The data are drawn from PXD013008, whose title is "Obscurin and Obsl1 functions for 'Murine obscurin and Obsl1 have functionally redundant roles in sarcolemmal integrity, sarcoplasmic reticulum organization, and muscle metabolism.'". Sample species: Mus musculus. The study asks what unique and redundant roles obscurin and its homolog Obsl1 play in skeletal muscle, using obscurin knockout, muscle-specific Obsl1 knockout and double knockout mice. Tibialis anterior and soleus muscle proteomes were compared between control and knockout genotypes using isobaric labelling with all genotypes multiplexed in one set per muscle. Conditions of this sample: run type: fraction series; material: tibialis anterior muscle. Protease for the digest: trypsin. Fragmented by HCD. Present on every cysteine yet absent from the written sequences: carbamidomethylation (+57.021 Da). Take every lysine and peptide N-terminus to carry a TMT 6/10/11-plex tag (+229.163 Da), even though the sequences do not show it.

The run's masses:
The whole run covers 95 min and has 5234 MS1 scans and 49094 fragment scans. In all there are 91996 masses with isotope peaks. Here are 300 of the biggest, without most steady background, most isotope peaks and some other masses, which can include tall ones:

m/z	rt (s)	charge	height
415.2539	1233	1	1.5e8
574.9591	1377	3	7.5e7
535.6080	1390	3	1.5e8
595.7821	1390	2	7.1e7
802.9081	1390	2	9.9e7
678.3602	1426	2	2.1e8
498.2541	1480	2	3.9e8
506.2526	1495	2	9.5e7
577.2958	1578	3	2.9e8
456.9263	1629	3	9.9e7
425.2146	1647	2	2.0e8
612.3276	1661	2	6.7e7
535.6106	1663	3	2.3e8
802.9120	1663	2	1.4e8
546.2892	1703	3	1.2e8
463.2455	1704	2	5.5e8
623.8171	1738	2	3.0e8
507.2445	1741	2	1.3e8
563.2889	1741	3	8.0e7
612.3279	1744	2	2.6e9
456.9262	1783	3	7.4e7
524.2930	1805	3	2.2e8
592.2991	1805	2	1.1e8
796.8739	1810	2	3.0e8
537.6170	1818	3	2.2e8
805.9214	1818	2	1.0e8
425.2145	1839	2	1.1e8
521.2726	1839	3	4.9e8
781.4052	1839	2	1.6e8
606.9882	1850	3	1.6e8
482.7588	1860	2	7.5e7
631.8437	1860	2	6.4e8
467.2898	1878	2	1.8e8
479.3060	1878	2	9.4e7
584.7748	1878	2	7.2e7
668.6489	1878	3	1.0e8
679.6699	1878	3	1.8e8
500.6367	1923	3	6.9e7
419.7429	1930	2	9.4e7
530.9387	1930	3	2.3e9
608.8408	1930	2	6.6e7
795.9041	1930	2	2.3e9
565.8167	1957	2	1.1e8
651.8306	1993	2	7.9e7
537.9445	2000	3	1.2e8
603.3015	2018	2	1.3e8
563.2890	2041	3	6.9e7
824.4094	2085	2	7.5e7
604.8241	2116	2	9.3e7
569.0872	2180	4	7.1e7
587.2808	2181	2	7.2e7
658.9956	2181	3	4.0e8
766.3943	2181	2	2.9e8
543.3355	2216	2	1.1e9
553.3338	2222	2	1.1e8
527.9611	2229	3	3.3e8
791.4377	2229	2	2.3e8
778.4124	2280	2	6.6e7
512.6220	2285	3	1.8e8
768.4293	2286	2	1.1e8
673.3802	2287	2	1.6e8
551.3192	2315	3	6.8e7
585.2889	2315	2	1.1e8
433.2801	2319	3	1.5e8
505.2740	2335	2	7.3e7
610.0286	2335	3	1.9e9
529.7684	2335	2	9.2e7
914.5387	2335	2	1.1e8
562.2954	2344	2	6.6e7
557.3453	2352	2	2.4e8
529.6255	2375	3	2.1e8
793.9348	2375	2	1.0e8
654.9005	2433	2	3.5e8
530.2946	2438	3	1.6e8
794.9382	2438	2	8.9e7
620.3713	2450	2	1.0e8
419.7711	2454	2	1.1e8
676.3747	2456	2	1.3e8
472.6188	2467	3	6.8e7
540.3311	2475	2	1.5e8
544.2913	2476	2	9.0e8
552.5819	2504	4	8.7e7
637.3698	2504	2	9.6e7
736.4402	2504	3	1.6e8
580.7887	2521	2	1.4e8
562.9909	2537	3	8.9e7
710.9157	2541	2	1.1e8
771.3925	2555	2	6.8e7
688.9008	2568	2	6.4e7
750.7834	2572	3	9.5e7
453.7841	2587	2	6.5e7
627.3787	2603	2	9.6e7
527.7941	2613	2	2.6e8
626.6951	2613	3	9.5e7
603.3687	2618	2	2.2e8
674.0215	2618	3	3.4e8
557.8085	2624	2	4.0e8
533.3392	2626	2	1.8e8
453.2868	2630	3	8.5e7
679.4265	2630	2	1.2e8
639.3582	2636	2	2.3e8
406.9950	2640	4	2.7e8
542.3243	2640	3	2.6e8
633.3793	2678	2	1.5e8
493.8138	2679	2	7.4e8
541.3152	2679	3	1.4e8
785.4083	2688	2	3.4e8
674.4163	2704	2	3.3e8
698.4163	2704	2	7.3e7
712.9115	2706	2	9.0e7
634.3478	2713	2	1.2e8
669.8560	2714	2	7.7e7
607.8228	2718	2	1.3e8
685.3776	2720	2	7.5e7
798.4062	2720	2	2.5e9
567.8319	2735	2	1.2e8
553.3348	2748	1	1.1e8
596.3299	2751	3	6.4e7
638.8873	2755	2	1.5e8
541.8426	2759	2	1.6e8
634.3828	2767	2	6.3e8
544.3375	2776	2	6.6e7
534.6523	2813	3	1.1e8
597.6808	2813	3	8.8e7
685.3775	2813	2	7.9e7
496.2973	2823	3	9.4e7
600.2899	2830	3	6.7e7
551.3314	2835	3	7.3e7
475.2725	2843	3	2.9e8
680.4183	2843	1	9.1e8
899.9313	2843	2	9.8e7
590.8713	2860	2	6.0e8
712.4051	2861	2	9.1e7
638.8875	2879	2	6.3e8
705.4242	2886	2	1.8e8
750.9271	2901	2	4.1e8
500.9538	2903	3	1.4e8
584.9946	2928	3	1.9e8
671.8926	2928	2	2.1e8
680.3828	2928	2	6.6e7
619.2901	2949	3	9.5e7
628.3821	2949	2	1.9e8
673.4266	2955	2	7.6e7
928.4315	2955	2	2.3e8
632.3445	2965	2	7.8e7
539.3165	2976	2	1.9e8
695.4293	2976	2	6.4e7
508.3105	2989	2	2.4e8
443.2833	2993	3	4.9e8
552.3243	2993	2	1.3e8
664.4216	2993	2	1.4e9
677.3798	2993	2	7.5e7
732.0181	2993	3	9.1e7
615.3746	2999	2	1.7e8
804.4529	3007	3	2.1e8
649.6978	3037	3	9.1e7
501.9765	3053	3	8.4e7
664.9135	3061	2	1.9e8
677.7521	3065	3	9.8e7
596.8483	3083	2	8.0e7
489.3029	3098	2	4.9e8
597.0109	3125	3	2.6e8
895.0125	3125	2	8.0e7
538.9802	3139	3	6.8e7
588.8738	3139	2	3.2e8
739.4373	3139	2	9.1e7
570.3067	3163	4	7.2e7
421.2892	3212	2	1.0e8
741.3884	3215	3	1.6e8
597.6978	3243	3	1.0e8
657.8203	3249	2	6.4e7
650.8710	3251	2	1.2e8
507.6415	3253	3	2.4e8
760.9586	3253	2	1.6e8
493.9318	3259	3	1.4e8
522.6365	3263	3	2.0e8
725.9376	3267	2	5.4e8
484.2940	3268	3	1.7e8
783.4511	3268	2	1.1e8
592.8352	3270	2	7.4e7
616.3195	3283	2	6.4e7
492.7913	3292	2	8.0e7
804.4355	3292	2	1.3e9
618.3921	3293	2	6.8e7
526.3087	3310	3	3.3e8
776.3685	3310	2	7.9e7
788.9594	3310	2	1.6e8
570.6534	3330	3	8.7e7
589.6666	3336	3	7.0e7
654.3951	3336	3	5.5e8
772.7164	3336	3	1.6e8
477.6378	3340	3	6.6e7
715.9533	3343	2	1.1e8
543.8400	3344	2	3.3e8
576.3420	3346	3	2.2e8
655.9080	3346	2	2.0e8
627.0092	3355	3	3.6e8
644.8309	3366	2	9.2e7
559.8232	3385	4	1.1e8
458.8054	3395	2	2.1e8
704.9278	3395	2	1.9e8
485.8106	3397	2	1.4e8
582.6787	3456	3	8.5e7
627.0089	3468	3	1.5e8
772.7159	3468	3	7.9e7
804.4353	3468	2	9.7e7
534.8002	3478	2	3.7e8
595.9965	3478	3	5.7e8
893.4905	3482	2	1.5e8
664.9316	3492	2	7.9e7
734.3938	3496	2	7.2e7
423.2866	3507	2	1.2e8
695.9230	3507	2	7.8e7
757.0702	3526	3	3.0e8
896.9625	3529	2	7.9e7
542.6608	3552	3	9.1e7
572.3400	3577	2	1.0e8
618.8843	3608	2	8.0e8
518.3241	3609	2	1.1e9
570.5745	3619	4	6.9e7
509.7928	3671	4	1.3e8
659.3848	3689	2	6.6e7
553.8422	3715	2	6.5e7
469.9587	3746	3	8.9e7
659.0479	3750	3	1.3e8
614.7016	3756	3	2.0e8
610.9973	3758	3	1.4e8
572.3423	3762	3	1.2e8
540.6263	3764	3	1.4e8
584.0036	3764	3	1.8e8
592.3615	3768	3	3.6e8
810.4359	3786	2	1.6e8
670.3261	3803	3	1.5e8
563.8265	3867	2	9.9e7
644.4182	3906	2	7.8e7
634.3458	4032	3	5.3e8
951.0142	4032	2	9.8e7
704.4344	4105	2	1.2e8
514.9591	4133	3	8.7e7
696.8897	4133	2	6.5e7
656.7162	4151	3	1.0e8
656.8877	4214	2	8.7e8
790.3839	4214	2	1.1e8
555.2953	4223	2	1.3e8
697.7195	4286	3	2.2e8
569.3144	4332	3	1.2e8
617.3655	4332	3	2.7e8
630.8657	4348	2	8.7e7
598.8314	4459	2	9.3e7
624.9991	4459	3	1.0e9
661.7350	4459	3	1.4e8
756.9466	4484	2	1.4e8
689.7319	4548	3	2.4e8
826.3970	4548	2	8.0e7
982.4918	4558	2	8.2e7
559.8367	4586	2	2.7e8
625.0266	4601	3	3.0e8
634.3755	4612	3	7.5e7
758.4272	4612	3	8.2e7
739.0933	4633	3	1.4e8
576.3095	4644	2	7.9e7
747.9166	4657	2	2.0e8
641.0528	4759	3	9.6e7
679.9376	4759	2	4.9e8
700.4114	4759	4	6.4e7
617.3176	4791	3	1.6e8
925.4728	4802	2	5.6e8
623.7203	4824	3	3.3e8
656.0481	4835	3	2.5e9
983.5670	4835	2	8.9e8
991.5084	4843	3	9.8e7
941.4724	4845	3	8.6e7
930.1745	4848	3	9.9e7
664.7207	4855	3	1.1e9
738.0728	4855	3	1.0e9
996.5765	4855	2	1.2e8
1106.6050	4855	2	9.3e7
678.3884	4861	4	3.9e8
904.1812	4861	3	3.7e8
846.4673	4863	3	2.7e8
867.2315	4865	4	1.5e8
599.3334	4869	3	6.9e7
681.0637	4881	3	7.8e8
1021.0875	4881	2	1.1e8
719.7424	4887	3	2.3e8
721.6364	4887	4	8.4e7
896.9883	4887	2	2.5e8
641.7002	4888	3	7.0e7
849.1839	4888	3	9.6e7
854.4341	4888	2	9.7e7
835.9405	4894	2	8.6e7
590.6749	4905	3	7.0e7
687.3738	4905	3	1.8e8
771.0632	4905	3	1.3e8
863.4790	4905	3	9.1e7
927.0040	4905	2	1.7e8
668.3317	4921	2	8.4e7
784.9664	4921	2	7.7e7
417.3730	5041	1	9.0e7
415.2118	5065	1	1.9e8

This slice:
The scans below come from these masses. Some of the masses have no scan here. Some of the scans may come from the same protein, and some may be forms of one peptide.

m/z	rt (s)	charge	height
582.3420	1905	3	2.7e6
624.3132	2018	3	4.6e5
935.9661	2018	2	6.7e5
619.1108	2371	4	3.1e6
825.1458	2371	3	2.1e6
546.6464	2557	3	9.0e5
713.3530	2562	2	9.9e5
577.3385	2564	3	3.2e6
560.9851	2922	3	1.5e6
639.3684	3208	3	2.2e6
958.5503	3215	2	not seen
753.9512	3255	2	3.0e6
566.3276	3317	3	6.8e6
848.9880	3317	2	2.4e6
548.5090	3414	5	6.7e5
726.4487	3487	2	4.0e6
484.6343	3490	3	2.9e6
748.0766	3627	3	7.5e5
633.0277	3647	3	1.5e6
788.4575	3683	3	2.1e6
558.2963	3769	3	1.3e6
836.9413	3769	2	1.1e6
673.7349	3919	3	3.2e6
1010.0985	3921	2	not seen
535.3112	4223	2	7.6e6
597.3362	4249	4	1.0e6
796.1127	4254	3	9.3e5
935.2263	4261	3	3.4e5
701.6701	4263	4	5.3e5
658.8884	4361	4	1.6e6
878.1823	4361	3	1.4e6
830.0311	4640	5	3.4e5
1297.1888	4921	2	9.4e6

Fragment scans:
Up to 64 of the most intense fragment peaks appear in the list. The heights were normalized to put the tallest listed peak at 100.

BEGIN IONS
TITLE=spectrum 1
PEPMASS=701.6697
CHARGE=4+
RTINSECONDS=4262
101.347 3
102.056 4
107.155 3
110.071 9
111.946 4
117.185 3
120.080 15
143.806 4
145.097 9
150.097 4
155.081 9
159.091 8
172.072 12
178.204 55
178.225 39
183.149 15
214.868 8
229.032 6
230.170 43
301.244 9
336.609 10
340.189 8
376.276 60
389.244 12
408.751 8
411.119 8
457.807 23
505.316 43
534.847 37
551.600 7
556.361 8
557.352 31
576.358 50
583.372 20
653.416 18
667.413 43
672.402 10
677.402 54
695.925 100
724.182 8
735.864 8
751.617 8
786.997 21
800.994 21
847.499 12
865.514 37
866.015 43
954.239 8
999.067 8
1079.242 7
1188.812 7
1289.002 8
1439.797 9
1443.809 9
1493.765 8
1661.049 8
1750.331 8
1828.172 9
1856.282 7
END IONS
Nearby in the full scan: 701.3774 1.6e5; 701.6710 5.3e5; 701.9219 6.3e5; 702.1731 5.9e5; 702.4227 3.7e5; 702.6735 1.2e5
Ions assigned: y1 (376.28), y2 (505.32), y3 (576.36), y4 (677.40), y6 (847.50), b3 (557.35), b4++ (457.81), b6++ (534.85), b7++ (583.37), b9++ (667.41), b10++ (695.93), b12++ (800.99), b13++ (865.51), b16-NH3++ (999.07), a1 (301.24), int(PG) (155.08), int(NG) (172.07), int(PLE) (340.19), Imm-E (102.06), whole tag (230.17), b13++ isotope (866.02)
Possible sequences:
1. VLDKPGPPAGPLEINGLTAEK: firm

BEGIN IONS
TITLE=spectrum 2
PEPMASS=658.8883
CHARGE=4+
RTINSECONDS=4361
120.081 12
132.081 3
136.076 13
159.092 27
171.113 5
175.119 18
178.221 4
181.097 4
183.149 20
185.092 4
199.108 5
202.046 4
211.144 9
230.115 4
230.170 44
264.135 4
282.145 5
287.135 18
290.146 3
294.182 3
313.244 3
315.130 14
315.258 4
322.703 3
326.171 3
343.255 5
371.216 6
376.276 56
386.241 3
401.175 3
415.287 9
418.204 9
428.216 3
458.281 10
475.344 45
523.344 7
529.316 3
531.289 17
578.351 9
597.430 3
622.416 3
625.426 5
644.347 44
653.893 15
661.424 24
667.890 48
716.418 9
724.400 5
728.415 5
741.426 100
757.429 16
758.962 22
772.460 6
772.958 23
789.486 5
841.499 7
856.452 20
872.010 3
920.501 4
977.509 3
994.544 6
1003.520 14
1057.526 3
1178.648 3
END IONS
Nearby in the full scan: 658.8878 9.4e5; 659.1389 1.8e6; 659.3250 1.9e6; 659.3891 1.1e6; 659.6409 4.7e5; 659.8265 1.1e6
Ions assigned: y1 (376.28), y2 (475.34), y3 (661.42), y4 (789.49), b1 (343.26), b2 (458.28), b3 (529.32), b4 (644.35), b5 (757.43), b6 (920.50), b7 (977.51), b8++ (667.89), b9++ (716.42), b10++ (772.96), b12++ (872.01), y3-NH3++ (322.70), y4-NH3 (772.46), a1 (315.26), int(PT-CO) (171.11), int(PT-H2O) (181.10), int(PI-CO) (183.15), int(PT) (199.11), int(PI) (211.14), int(TQ) (230.12), int(GK) (415.29), int(PTTQ) (428.22), int(YGK) (578.35), int(GKPI) (625.43), Imm-Y (136.08), Imm-W (159.09), whole tag (230.17)
Possible sequences:
1. IDADIYGKPIPTTQWVK: firm

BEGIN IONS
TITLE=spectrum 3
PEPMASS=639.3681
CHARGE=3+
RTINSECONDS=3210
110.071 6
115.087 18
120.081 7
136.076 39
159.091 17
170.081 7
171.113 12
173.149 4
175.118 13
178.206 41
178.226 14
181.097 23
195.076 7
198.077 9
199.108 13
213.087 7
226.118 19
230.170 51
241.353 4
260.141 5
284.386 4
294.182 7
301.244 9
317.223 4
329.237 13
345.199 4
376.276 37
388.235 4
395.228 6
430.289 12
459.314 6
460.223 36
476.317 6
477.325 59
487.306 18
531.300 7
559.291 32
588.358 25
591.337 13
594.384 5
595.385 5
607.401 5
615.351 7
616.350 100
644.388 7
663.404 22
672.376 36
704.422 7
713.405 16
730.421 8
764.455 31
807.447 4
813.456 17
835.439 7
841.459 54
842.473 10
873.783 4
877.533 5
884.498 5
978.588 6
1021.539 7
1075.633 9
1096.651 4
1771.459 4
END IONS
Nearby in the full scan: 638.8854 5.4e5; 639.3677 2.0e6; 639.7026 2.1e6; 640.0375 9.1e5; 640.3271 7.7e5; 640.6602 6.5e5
Ions assigned: y1 (376.28), y2 (477.33), y3 (663.40), y4 (764.46), y5 (877.53), y6 (978.59), y7 (1075.63), b1 (329.24), b2 (430.29), b3 (487.31), b4 (616.35), b5 (713.41), b6 (841.46), b8-H2O (1021.54), a1 (301.24), a3 (459.31), a4 (588.36), int(PT-CO) (171.11), int(PT-H2O) (181.10), int(PT) (199.11), int(PQ) (226.12), Imm-W (159.09), whole tag (230.17)
Possible sequences:
1. VTGEPQPTITWTK: firm

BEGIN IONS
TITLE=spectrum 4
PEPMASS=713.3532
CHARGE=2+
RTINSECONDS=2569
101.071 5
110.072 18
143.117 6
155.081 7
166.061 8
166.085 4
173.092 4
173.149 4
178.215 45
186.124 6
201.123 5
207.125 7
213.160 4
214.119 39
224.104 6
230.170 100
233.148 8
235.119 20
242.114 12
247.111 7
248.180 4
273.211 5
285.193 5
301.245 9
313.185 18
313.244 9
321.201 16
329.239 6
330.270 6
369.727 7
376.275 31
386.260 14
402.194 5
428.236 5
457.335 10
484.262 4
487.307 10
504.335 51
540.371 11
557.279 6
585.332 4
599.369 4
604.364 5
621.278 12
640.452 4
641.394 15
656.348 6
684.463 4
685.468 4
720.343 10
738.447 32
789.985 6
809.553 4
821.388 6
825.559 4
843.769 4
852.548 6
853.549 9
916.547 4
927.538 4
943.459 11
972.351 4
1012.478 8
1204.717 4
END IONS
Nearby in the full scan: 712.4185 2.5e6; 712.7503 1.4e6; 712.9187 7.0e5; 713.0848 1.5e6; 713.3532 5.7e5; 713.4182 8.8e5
Ions assigned: y2 (233.15), b3 (621.28), b4 (720.34), b5 (821.39), b2-CH4SO (428.24), b3-CH4SO (557.28), b4-CH4SO (656.35), b7-CH4SO (943.46), whole tag (230.17)
Possible sequences:
1. M[Oxidation]DEVTADSVTL: tentative

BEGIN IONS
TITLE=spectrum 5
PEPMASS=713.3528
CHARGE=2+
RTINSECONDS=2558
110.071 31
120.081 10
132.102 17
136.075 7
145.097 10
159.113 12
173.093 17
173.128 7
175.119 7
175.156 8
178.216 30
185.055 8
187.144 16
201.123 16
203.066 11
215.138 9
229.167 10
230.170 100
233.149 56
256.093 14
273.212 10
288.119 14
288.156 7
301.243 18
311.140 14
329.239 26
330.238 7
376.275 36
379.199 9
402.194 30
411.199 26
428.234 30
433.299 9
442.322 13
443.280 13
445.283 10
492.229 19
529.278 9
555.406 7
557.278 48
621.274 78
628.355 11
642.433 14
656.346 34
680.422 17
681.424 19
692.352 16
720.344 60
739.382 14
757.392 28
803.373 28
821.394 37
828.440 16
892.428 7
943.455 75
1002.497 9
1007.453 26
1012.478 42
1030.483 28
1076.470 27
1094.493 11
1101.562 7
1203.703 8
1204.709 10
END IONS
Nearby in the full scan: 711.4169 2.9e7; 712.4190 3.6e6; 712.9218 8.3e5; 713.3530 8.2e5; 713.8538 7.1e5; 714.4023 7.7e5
Ions assigned: y1 (132.10), y2 (233.15), b2 (492.23), b3 (621.27), b4 (720.34), b5 (821.39), b6 (892.43), b7 (1007.45), b8 (1094.49), y2-H2O (215.14), b2-CH4SO (428.23), b3-CH4SO (557.28), b4-CH4SO (656.35), b5-CH4SO (757.39), b5-H2O (803.37), b7-CH4SO (943.46), b8-CH4SO (1030.48), b8-H2O (1076.47), a4 (692.35), int(TAD) (288.12), int(SVT) (288.16), whole tag (230.17)
Possible sequences:
1. M[Oxidation]DEVTADSVTL: firm

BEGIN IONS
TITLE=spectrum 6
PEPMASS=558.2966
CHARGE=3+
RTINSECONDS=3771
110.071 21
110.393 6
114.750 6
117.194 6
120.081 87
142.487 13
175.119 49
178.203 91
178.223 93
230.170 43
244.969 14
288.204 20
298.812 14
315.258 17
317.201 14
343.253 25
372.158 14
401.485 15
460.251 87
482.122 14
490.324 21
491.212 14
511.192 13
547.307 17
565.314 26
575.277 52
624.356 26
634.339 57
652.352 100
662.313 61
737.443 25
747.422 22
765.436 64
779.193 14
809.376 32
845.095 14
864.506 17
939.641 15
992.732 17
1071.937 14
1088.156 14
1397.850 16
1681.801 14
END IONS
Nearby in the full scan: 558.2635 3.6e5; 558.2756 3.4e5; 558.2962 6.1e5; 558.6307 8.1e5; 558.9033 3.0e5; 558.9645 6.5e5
Ions assigned: y1 (175.12), y4 (460.25), y5 (575.28), y6 (662.31), y7 (809.38), b1 (317.20), b3 (565.31), b4 (652.35), b5 (765.44), b6 (864.51), b3-H2O (547.31), b4-H2O (634.34), b5-H2O (747.42), a4 (624.36), a5 (737.44), Imm-F (120.08), whole tag (230.17)
Possible sequences:
1. SFTSLVFSN[Deamidated]GVER: firm

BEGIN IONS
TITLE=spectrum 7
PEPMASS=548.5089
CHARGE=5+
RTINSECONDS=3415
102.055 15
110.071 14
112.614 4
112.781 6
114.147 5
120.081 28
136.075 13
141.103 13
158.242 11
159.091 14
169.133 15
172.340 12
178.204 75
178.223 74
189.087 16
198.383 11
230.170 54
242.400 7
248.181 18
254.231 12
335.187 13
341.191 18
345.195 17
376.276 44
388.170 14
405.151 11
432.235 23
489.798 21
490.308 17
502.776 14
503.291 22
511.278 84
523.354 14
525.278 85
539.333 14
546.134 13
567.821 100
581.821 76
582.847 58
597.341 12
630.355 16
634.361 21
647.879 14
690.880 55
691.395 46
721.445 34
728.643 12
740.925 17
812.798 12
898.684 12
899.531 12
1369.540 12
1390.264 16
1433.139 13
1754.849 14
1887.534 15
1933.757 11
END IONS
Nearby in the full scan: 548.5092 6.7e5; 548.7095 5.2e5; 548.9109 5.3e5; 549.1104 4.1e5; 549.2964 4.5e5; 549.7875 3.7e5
Ions assigned: y1 (376.28), y2 (523.35), y4 (721.45), y6++ (489.80), y7++ (539.33), y8++ (582.85), y10++ (690.88), b1 (345.20), b6++ (432.24), b7++ (525.28), b8++ (581.82), b9++ (630.36), b4-H2O (691.40), Imm-E (102.06), Imm-H (110.07), Imm-F (120.08), Imm-W (159.09), whole tag (230.17)
Possible sequences:
1. DAHRPGWLPVSESVTRPTFK: firm

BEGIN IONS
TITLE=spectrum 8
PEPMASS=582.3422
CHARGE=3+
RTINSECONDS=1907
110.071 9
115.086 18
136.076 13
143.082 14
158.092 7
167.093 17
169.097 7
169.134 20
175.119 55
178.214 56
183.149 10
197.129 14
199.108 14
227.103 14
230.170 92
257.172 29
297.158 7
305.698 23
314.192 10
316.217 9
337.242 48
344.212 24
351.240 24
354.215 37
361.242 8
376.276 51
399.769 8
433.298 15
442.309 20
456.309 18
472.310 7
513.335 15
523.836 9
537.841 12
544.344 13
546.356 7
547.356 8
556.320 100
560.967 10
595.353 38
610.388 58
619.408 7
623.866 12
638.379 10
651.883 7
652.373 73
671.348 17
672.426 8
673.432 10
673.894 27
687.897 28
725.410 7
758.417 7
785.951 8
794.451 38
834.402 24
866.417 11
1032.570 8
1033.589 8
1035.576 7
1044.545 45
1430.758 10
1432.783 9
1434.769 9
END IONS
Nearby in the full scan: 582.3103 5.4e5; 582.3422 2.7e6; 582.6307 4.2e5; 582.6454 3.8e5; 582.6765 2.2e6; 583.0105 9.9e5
Ions assigned: y1 (175.12), y6 (556.32), y7 (671.35), y8 (834.40), y10 (1044.55), b1 (344.21), b2++ (351.24), b3++ (399.77), b4++ (456.31), b5++ (537.84), b6++ (595.35), b7++ (623.87), b8++ (652.37), b9++ (687.90), b11++ (785.95), y1-NH3 (158.09), y3-NH3 (354.22), a1 (316.22), int(AP) (169.10), int(PV-CO) (169.13), int(PV) (197.13), Imm-Y (136.08), whole tag (230.17)
Possible sequences:
1. NKPIYDGGAPVR: firm

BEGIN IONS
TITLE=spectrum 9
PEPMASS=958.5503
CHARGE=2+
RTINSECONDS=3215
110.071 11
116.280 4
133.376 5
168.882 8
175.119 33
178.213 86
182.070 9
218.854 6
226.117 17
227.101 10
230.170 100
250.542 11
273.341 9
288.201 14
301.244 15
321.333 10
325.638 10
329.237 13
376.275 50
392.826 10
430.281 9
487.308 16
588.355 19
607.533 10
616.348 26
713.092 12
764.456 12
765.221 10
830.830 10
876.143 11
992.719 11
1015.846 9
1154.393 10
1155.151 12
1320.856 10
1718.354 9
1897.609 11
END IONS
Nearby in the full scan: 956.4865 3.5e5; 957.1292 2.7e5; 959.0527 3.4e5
The same neutral mass as scan 3, in a different charge state and at about the same time. Shared peaks include scan 3's b1, b2, b3, b4, y1 and y4.
Ions assigned: y1 (376.28), y4 (764.46), b1 (329.24), b2 (430.28), b3 (487.31), b4 (616.35), a1 (301.24), a4 (588.36), whole tag (230.17)
Possible sequences:
1. VTGEPQPTITWTK: firm

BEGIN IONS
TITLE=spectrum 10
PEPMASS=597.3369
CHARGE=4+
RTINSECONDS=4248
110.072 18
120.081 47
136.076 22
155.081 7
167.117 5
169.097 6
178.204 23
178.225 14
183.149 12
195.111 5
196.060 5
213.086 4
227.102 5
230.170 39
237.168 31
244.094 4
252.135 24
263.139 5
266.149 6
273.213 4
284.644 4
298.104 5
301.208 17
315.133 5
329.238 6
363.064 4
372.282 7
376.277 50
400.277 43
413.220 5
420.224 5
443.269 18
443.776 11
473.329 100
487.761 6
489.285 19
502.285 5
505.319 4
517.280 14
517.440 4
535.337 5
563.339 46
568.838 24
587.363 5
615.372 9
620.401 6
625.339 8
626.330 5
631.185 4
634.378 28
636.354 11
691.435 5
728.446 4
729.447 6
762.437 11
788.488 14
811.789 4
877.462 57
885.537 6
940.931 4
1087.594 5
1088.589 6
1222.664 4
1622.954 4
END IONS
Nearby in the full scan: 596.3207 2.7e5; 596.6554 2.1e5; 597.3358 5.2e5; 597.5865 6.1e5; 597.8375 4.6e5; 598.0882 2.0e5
Ions assigned: y1 (376.28), y2 (473.33), y2++ (237.17), y3 (620.40), y4 (691.44), y5 (788.49), y6 (885.54), y6++ (443.27), y9++ (568.84), b1 (301.21), b2 (400.28), b3 (563.34), b4 (634.38), b5 (762.44), b6 (877.46), b8 (1087.59), a1 (273.21), a2 (372.28), int(PG) (155.08), int(PA) (169.10), int(DP) (213.09), int(QD) (244.09), int(PPG) (252.14), int(VY) (263.14), int(PPA) (266.15), int(AQD) (315.13), int(PPAF) (413.22), int(PGPPA) (420.22), int(PPGPPA) (517.28), int(PLYPPG) (625.34), Imm-F (120.08), Imm-Y (136.08), whole tag (230.17), b8 isotope (1088.59)
Possible sequences:
1. AVYAQDPLYPPGPPAFPK: firm

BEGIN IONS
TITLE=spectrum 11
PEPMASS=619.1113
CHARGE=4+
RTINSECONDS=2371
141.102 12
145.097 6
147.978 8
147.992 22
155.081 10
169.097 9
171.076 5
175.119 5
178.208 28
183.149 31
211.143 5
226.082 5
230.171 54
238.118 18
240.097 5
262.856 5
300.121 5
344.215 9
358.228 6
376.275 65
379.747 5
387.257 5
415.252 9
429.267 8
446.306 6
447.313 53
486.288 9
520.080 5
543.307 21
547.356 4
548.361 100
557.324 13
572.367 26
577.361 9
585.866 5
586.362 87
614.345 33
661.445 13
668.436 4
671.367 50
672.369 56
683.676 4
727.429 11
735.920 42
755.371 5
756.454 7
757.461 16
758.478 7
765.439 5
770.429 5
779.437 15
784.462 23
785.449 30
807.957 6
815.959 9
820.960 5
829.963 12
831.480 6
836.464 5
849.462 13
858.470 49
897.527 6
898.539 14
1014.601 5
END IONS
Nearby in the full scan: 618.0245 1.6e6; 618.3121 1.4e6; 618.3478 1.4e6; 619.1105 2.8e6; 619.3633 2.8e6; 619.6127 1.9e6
Ions assigned: y1 (376.28), y2 (447.31), y3 (548.36), y4 (661.45), y5++ (379.75), b1 (344.22), b2 (415.25), b3 (486.29), b4 (543.31), b5 (614.35), b6 (727.43), b8++ (586.36), b11++ (735.92), b12++ (779.44), b13++ (829.96), b14++ (858.47), b8-H2O++ (577.36), b12-H2O++ (770.43), b13-H2O++ (820.96), b14-H2O++ (849.46), a2 (387.26), int(GP) (155.08), int(PI-CO) (183.15), int(PI) (211.14), int(PSD) (300.12), whole tag (230.17)
Possible sequences:
1. NAAGAISKPSDSTGPITAK: firm

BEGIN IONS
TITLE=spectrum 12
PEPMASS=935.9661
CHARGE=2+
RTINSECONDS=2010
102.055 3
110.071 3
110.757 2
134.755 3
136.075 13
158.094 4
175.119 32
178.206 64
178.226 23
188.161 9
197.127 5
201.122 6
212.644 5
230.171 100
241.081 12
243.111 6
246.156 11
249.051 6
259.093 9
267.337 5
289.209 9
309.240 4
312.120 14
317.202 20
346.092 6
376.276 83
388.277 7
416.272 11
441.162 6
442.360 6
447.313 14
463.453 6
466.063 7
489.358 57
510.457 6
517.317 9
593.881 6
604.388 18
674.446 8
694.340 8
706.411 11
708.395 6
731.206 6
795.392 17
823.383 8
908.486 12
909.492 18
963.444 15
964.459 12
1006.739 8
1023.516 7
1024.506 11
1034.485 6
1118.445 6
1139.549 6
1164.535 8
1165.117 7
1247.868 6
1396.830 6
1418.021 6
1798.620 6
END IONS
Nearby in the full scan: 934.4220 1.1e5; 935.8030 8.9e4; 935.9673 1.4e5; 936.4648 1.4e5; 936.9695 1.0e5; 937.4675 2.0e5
Ions assigned: y1 (175.12), y2 (246.16), y6 (708.40), y8 (908.49), y9 (1023.52), b1 (317.20), b2 (416.27), b3 (517.32), b7 (963.44), b8 (1034.49), y1-NH3 (158.09), a1 (289.21), a2 (388.28), Imm-E (102.06), Imm-Y (136.08), whole tag (230.17)
Possible sequences:
1. SVTTDDDAEYTVVAR: firm

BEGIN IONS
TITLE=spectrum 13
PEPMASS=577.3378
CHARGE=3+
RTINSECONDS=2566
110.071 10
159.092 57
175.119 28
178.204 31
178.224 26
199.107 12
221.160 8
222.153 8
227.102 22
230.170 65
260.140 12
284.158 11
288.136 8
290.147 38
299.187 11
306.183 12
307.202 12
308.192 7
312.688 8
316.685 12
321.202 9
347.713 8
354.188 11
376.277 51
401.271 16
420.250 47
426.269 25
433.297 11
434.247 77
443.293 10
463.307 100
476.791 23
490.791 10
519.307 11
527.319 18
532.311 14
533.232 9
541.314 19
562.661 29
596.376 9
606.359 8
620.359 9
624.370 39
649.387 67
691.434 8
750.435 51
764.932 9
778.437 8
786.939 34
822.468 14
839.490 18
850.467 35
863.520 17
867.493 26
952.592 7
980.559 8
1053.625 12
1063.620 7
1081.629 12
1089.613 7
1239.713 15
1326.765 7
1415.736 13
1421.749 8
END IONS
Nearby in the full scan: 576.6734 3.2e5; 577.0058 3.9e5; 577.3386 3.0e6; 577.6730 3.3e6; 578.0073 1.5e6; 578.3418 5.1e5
Ions assigned: y1 (376.28), y2 (463.31), y3 (649.39), y4 (750.44), y5 (863.52), y7 (1089.61), b2 (443.29), b2++ (222.15), b4++ (321.20), b6 (867.49), b6++ (434.25), b7++ (490.79), b8 (1081.63), b8++ (541.31), y3-NH3++ (316.69), b2-NH3 (426.27), b4-NH3 (624.37), b4-NH3++ (312.69), b6-NH3 (850.47), b8-H2O (1063.62), b8-H2O++ (532.31), a6 (839.49), a8 (1053.63), int(PT) (199.11), int(PE) (227.10), int(TW-CO) (260.14), int(TW) (288.14), Imm-W (159.09), whole tag (230.17)
Possible sequences:
1. GRPTPEITWSK: firm

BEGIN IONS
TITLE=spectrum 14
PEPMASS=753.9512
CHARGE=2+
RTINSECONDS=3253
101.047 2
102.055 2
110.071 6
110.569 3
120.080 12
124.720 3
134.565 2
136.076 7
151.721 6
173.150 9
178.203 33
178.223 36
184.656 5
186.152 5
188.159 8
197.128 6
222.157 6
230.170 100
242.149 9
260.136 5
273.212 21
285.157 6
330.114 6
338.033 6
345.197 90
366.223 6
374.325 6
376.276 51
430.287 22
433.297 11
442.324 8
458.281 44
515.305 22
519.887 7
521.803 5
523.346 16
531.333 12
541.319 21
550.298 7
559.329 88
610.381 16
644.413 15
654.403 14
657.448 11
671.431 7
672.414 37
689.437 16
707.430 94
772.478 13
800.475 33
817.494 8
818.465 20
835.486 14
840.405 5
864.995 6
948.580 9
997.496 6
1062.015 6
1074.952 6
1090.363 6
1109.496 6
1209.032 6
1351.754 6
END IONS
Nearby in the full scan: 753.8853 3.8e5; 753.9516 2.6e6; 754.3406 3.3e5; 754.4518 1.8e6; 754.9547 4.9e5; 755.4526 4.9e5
Ions assigned: y1 (376.28), y2 (523.35), y3 (610.38), y4 (707.43), y5 (835.49), y6 (948.58), b1 (345.20), b2 (458.28), b3 (559.33), b4 (672.41), b5 (800.48), y5-NH3 (818.47), b3-H2O (541.32), b4-H2O (654.40), a2 (430.29), a3 (531.33), a5 (772.48), int(IQ) (242.15), Imm-F (120.08), whole tag (230.17)
Possible sequences:
1. DLTIQPSFK: firm

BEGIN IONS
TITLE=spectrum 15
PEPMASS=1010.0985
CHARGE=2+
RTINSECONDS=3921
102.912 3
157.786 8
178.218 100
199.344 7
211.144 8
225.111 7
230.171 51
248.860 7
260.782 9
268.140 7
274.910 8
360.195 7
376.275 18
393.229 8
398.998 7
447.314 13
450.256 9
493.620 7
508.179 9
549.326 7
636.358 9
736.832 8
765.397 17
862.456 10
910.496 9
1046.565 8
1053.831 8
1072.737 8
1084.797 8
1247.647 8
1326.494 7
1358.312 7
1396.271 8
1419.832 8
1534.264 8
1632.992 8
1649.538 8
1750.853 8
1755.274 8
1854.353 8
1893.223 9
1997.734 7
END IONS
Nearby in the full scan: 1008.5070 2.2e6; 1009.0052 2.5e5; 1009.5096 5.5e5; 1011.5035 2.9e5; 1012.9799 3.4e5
Ions assigned: y1 (376.28), y2 (447.31), b1 (393.23), b2 (450.26), b3 (549.33), b4 (636.36), b5 (765.40), b6 (862.46), b8 (1046.57), b10 (1247.65), whole tag (230.17)
Possible sequences:
1. YGVSEPLASNIIVAK: firm

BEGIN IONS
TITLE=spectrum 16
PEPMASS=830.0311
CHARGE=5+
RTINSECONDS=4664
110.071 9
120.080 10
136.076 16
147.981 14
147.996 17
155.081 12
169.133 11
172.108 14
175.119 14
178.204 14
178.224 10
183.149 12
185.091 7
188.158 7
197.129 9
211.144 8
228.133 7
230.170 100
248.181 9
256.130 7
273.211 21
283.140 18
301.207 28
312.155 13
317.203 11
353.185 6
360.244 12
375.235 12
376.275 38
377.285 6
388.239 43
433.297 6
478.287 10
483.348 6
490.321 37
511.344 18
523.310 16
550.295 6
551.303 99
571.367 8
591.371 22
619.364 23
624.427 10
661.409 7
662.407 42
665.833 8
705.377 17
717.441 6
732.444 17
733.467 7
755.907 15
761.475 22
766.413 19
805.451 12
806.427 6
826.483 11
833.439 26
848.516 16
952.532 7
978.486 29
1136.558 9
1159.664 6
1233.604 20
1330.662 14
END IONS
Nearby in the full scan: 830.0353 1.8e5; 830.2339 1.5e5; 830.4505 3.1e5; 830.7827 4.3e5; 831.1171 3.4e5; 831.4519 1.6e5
Ions assigned: y1 (175.12), y3 (375.24), y6 (766.41), y8 (978.49), y10 (1136.56), y11 (1233.60), y12 (1330.66), y12++ (665.83), b1 (301.21), a1 (273.21), Imm-F (120.08), Imm-Y (136.08), whole tag (230.17)
Possible sequences:
1. AENSAGLSSPSDPSKFTLAVSPVDPPGTPDYIDVTR: tentative

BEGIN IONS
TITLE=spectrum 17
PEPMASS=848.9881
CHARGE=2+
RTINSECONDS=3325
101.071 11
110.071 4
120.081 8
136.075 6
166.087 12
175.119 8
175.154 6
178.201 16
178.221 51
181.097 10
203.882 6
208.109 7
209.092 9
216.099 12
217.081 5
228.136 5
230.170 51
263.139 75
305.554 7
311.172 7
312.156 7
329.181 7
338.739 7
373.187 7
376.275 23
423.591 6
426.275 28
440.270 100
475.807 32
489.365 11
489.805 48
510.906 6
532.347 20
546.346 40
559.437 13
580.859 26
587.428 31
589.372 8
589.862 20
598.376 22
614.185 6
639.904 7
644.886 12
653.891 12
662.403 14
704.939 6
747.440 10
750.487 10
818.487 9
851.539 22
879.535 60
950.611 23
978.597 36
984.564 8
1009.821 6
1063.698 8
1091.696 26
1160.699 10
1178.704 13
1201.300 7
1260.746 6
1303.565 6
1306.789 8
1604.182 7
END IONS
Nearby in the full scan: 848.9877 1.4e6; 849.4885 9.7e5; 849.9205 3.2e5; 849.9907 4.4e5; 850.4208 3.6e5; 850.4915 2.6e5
Ions assigned: y1 (166.09), y2 (263.14), b1 (587.43), b2 (750.49), b3 (879.54), b4 (978.60), b5 (1091.70), b5++ (546.35), b6 (1178.70), b6++ (589.86), b7 (1306.79), b7++ (653.89), y3-H2O (373.19), b6-H2O (1160.70), b6-H2O++ (580.86), b7-H2O++ (644.89), a1 (559.44), a3 (851.54), a4 (950.61), a5 (1063.70), int(LSQ-H2O) (311.17), int(LSQ) (329.18), Imm-Q (101.07), Imm-F (120.08), Imm-Y (136.08), whole tag (230.17)
Possible sequences:
1. KYEVLSQQPF: firm

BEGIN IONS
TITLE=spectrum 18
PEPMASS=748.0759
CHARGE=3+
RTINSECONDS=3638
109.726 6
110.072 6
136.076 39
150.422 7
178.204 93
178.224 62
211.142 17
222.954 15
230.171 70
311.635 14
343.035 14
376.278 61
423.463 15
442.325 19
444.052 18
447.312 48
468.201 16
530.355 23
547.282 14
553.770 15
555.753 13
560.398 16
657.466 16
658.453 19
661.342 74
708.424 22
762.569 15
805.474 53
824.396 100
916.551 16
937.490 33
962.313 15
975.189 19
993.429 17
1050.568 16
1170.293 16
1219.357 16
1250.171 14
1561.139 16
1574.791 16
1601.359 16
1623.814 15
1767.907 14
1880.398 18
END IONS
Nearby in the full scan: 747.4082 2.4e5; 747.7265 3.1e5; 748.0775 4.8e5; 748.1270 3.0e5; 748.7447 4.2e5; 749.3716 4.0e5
Ions assigned: y1 (376.28), y2 (447.31), y5 (708.42), y6 (805.47), b5 (661.34), b6 (824.40), b7 (937.49), b8 (1050.57), b14-NH3 (1574.79), Imm-Y (136.08), whole tag (230.17)
Possible sequences:
1. TDSGAYILTATNPGGFAK: good

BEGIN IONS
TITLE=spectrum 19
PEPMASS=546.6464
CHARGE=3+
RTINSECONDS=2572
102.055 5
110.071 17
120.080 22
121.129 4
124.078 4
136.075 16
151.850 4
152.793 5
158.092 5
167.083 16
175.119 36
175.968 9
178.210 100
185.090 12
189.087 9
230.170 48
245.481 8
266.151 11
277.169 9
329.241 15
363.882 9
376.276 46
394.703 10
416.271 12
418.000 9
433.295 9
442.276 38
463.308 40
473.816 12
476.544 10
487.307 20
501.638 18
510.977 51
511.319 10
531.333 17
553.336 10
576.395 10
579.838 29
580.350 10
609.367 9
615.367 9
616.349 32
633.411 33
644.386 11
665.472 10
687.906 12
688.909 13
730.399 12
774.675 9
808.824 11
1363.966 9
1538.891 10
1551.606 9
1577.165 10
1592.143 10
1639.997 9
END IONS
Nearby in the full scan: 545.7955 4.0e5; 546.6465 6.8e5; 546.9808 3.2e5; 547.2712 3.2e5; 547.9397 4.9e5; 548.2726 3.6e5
Ions assigned: y1 (376.28), y2 (463.31), y3 (576.40), y4 (633.41), b1 (329.24), b2 (416.27), b3 (487.31), b4 (616.35), b5 (730.40), Imm-E (102.06), Imm-F (120.08), whole tag (230.17)
Possible sequences:
1. VSAENQFGISK: firm

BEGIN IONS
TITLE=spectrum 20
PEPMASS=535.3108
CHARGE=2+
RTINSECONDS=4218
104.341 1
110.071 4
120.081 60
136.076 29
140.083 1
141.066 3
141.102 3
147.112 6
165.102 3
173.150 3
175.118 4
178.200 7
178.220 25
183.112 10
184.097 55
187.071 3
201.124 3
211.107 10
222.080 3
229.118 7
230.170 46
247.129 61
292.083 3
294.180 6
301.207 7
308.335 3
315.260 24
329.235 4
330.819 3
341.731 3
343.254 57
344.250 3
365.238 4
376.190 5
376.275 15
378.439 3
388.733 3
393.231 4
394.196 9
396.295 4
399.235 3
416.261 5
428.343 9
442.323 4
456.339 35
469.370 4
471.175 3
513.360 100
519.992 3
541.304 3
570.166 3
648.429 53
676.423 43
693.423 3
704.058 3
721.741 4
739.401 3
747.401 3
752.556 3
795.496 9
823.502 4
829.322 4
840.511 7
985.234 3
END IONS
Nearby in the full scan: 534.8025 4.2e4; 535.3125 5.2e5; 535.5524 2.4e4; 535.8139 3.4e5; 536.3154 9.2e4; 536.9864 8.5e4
Ions assigned: y2 (247.13), y3 (394.20), b1 (343.25), b2 (456.34), b3 (513.36), b4 (676.42), y2-H2O (229.12), y3-H2O (376.19), a1 (315.26), a2 (428.34), a4 (648.43), Imm-F (120.08), Imm-Y (136.08), whole tag (230.17)
Possible sequences:
1. IIGYFVE: good

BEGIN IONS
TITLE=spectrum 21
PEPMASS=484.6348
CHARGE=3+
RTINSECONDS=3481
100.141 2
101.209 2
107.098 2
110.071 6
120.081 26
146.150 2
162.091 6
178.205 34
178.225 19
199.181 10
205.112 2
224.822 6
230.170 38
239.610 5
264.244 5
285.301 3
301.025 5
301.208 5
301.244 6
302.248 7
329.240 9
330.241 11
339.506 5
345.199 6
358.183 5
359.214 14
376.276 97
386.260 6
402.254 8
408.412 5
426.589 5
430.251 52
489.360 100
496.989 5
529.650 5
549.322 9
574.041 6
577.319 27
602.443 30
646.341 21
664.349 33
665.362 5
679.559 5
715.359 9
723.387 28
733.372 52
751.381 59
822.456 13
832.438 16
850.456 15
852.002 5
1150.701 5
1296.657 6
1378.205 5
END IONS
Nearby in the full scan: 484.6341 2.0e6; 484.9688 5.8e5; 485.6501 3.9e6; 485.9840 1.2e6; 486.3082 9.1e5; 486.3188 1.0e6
Ions assigned: y1 (376.28), y2 (489.36), y3 (602.44), b1 (359.21), b2 (430.25), b3 (577.32), b4 (664.35), b5 (751.38), b6 (850.46), y5-NH3++ (386.26), b4-H2O (646.34), b5-H2O (733.37), b6-H2O (832.44), a2 (402.25), a3 (549.32), a5 (723.39), a6 (822.46), Imm-F (120.08), whole tag (230.17)
Possible sequences:
1. EAFSSVIIK: firm

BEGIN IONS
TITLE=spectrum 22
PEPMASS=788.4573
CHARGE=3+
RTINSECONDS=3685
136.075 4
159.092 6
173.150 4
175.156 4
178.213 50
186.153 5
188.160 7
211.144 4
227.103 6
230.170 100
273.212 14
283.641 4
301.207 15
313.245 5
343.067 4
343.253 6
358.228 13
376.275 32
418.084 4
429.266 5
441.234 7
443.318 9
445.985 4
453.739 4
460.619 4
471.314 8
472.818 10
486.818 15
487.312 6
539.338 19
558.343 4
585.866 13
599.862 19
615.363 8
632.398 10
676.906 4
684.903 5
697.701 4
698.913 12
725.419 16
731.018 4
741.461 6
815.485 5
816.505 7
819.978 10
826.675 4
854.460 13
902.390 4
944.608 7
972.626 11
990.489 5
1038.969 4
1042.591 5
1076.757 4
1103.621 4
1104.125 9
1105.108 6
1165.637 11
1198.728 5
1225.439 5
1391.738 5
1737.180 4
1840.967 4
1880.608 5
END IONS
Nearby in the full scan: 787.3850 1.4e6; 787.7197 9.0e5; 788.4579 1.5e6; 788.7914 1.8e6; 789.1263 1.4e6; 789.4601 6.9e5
Ions assigned: y1 (376.28), y2 (539.34), y3 (725.42), y4 (854.46), y7 (1165.64), y9 (1391.74), b1 (301.21), b2 (358.23), b3 (471.31), b4 (558.34), b5 (615.36), b6 (972.63), b6++ (486.82), b8 (1198.73), b8++ (599.86), b10++ (698.91), b12++ (819.98), a1 (273.21), a3 (443.32), int(PE) (227.10), int(EPTI) (441.23), Imm-Y (136.08), Imm-W (159.09), whole tag (230.17)
Possible sequences:
1. AGISGKPEPTIEWYK: firm

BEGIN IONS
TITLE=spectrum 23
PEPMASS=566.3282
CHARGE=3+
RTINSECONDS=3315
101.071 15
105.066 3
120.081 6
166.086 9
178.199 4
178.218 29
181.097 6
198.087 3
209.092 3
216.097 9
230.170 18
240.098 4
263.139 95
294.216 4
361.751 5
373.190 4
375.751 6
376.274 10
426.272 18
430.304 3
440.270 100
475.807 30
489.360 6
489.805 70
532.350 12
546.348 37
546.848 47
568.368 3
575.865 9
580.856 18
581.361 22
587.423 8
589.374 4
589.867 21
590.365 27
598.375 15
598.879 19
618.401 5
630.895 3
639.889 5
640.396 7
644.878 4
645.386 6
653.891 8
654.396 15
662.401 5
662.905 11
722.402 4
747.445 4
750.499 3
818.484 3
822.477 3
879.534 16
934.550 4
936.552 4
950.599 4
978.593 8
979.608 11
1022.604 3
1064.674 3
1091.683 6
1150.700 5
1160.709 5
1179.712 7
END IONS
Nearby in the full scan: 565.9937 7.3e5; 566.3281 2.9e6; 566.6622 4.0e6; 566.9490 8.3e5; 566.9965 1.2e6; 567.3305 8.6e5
Same neutral mass as scan 17, at another charge and at about the same time. Shared peaks include scan 17's b3, b4, b5, b5++, b6++, b7++, y1 and y2.
Ions assigned: y1 (166.09), y2 (263.14), b1 (587.42), b1++ (294.22), b2 (750.50), b2++ (375.75), b3 (879.53), b3++ (440.27), b4 (978.59), b4++ (489.81), b5 (1091.68), b5++ (546.35), b6++ (589.87), b7++ (653.89), y3-H2O (373.19), b6-H2O (1160.71), b6-H2O++ (580.86), b7-H2O++ (644.88), b7-NH3++ (645.39), int(SQ-H2O) (198.09), int(SQ) (216.10), Imm-Q (101.07), Imm-F (120.08), whole tag (230.17), b5++ isotope (546.85), b6-H2O++ isotope (581.36), b6++ isotope (590.37)
Possible sequences:
1. KYEVLSQQPF: firm

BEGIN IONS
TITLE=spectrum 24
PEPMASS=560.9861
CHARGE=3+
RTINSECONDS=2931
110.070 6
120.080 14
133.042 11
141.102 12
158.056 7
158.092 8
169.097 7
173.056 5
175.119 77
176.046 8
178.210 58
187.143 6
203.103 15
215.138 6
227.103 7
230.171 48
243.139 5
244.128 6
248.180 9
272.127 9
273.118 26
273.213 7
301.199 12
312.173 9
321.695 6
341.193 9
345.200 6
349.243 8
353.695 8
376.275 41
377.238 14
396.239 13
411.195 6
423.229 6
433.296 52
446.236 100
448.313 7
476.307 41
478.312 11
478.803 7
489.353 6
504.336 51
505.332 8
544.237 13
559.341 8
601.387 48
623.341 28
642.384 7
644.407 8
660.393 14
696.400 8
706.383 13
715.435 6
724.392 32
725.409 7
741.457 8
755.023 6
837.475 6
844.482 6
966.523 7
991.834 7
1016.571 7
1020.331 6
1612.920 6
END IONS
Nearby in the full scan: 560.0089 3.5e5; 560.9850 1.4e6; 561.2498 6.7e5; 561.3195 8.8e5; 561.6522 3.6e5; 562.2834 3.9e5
Ions assigned: y1 (376.28), y2 (433.30), y3 (504.34), y4 (601.39), y4++ (301.20), y5 (715.44), y6 (844.48), b1 (377.24), b2 (476.31), b3 (623.34), b4 (724.39), b5 (837.48), b6 (966.52), b3-CH4SO (559.34), b4-CH4SO (660.39), b4-H2O (706.38), a1 (349.24), a2 (448.31), a4 (696.40), Imm-F (120.08), whole tag (230.17)
Possible sequences:
1. FVM[Oxidation]TIENPAGK: firm

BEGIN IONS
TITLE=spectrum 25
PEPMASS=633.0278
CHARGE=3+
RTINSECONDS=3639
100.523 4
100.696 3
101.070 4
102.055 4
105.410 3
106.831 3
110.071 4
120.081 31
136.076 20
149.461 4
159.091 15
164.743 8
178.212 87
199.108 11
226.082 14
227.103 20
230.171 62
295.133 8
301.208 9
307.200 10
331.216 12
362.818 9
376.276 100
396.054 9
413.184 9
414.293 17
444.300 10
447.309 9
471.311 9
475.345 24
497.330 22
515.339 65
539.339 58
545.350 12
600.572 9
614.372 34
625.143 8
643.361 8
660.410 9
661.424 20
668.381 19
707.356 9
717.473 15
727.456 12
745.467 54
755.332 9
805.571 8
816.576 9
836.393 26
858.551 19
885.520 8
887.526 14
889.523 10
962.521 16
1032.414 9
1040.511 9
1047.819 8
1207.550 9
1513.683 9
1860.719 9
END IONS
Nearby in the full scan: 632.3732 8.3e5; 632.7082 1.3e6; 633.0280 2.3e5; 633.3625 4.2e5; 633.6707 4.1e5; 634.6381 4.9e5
Ions assigned: y1 (376.28), y2 (539.34), y3 (668.38), b1 (331.22), b2 (444.30), b3 (545.35), b5 (745.47), b6 (858.55), b4-H2O (614.37), b5-H2O (727.46), a5 (717.47), Imm-Q (101.07), Imm-E (102.06), Imm-Y (136.08), whole tag (230.17)
Possible sequences:
1. TITSLIENQEYK: firm

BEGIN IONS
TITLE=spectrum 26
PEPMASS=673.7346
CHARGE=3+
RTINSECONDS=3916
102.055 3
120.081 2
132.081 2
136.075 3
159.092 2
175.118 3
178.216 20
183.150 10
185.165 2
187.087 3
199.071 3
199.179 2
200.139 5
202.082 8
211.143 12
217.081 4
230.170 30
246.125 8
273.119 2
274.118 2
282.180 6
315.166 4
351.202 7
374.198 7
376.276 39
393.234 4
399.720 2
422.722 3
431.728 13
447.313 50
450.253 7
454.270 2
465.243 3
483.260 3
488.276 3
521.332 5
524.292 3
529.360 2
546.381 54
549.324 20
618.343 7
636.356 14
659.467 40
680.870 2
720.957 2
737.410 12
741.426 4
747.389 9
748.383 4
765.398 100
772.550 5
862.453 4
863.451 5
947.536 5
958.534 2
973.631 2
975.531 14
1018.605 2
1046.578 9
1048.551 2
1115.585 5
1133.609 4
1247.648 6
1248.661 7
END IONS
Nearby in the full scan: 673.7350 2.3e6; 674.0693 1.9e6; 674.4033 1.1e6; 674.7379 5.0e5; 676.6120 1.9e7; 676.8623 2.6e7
Same neutral mass as scan 15, at another charge and at about the same time. Recurring here: that scan's b3, b4, b5, b6, b8, b10, y1 and y2.
Ions assigned: y1 (376.28), y2 (447.31), y3 (546.38), y4 (659.47), y5 (772.55), y7 (973.63), b1 (393.23), b2 (450.25), b3 (549.32), b4 (636.36), b5 (765.40), b6 (862.45), b7 (975.53), b8 (1046.58), b9 (1133.61), b10 (1247.65), y3-NH3 (529.36), b4-H2O (618.34), b5-H2O (747.39), b9-H2O (1115.59), a3 (521.33), a7 (947.54), int(PL-CO) (183.15), int(SE-H2O) (199.07), int(SN) (202.08), int(PL) (211.14), int(SE) (217.08), int(ASN) (273.12), int(PLA) (282.18), int(SNI) (315.17), int(PLASN) (483.26), Imm-E (102.06), Imm-Y (136.08), whole tag (230.17), b10 isotope (1248.66)
Possible sequences:
1. YGVSEPLASNIIVAK: firm

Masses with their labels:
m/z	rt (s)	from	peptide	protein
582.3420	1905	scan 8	NKPIYDGGAPVR	Ttn
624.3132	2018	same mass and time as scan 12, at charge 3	SVTTDDDAEYTVVAR	Ttn
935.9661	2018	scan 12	SVTTDDDAEYTVVAR	Ttn
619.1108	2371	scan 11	NAAGAISKPSDSTGPITAK	Ttn
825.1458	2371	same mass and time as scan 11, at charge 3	NAAGAISKPSDSTGPITAK	Ttn
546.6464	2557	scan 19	VSAENQFGISK	Ttn
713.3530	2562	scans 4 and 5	M[Oxidation]DEVTADSVTL	Ttn
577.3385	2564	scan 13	GRPTPEITWSK	Ttn
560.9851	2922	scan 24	FVM[Oxidation]TIENPAGK	Ttn
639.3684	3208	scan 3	VTGEPQPTITWTK	Ttn
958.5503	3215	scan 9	VTGEPQPTITWTK	Ttn
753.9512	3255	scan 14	DLTIQPSFK	Ttn
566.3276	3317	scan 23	KYEVLSQQPF	Ttn
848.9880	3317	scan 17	KYEVLSQQPF	Ttn
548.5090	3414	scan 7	DAHRPGWLPVSESVTRPTFK	Ttn
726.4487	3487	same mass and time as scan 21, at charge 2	EAFSSVIIK	Ttn
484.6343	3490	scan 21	EAFSSVIIK	Ttn
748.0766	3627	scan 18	TDSGAYILTATNPGGFAK	Ttn
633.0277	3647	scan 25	TITSLIENQEYK	Ttn
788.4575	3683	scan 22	AGISGKPEPTIEWYK	Ttn
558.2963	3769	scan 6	SFTSLVFSN[Deamidated]GVER	Ttn
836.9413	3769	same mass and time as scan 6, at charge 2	SFTSLVFSN[Deamidated]GVER	Ttn
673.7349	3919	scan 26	YGVSEPLASNIIVAK	Ttn
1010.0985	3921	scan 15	YGVSEPLASNIIVAK	Ttn
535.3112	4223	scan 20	IIGYFVE	Ttn
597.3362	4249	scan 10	AVYAQDPLYPPGPPAFPK	Ttn
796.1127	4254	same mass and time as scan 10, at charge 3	AVYAQDPLYPPGPPAFPK	Ttn
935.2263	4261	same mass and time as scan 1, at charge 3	VLDKPGPPAGPLEINGLTAEK	Ttn
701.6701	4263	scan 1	VLDKPGPPAGPLEINGLTAEK	Ttn
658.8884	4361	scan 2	IDADIYGKPIPTTQWVK	Ttn
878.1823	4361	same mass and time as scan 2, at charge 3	IDADIYGKPIPTTQWVK	Ttn
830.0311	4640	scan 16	AENSAGLSSPSDPSKFTLAVSPVDPPGTPDYIDVTR (uncertain)	Ttn, if the peptide is right
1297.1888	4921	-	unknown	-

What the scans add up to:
- Scans 1, 2, 3, 5, 6, 7, 8, 9, 10, 11, 12, 13, 14, 15, 17, 18, 19, 20, 21, 22, 23, 24, 25 and 26: 21 peptides of Titin (Ttn, A2ASS6). These scans cover residues 21010-21016, 21368-21385, 22634-22644, 23316-23333, 23606-23617, 24039-24049, 24352-24368, 25388-25406, 25839-25849, 26096-26104, 26813-26824, 27668-27688, 28683-28697, 29526-29540, 30420-30428, 31662-31681, 32091-32101, 32870-32882, 33542-33556, 34148-34157 and 34664-34676 of its 35213 residues. Scans 4 and 16 may belong here too.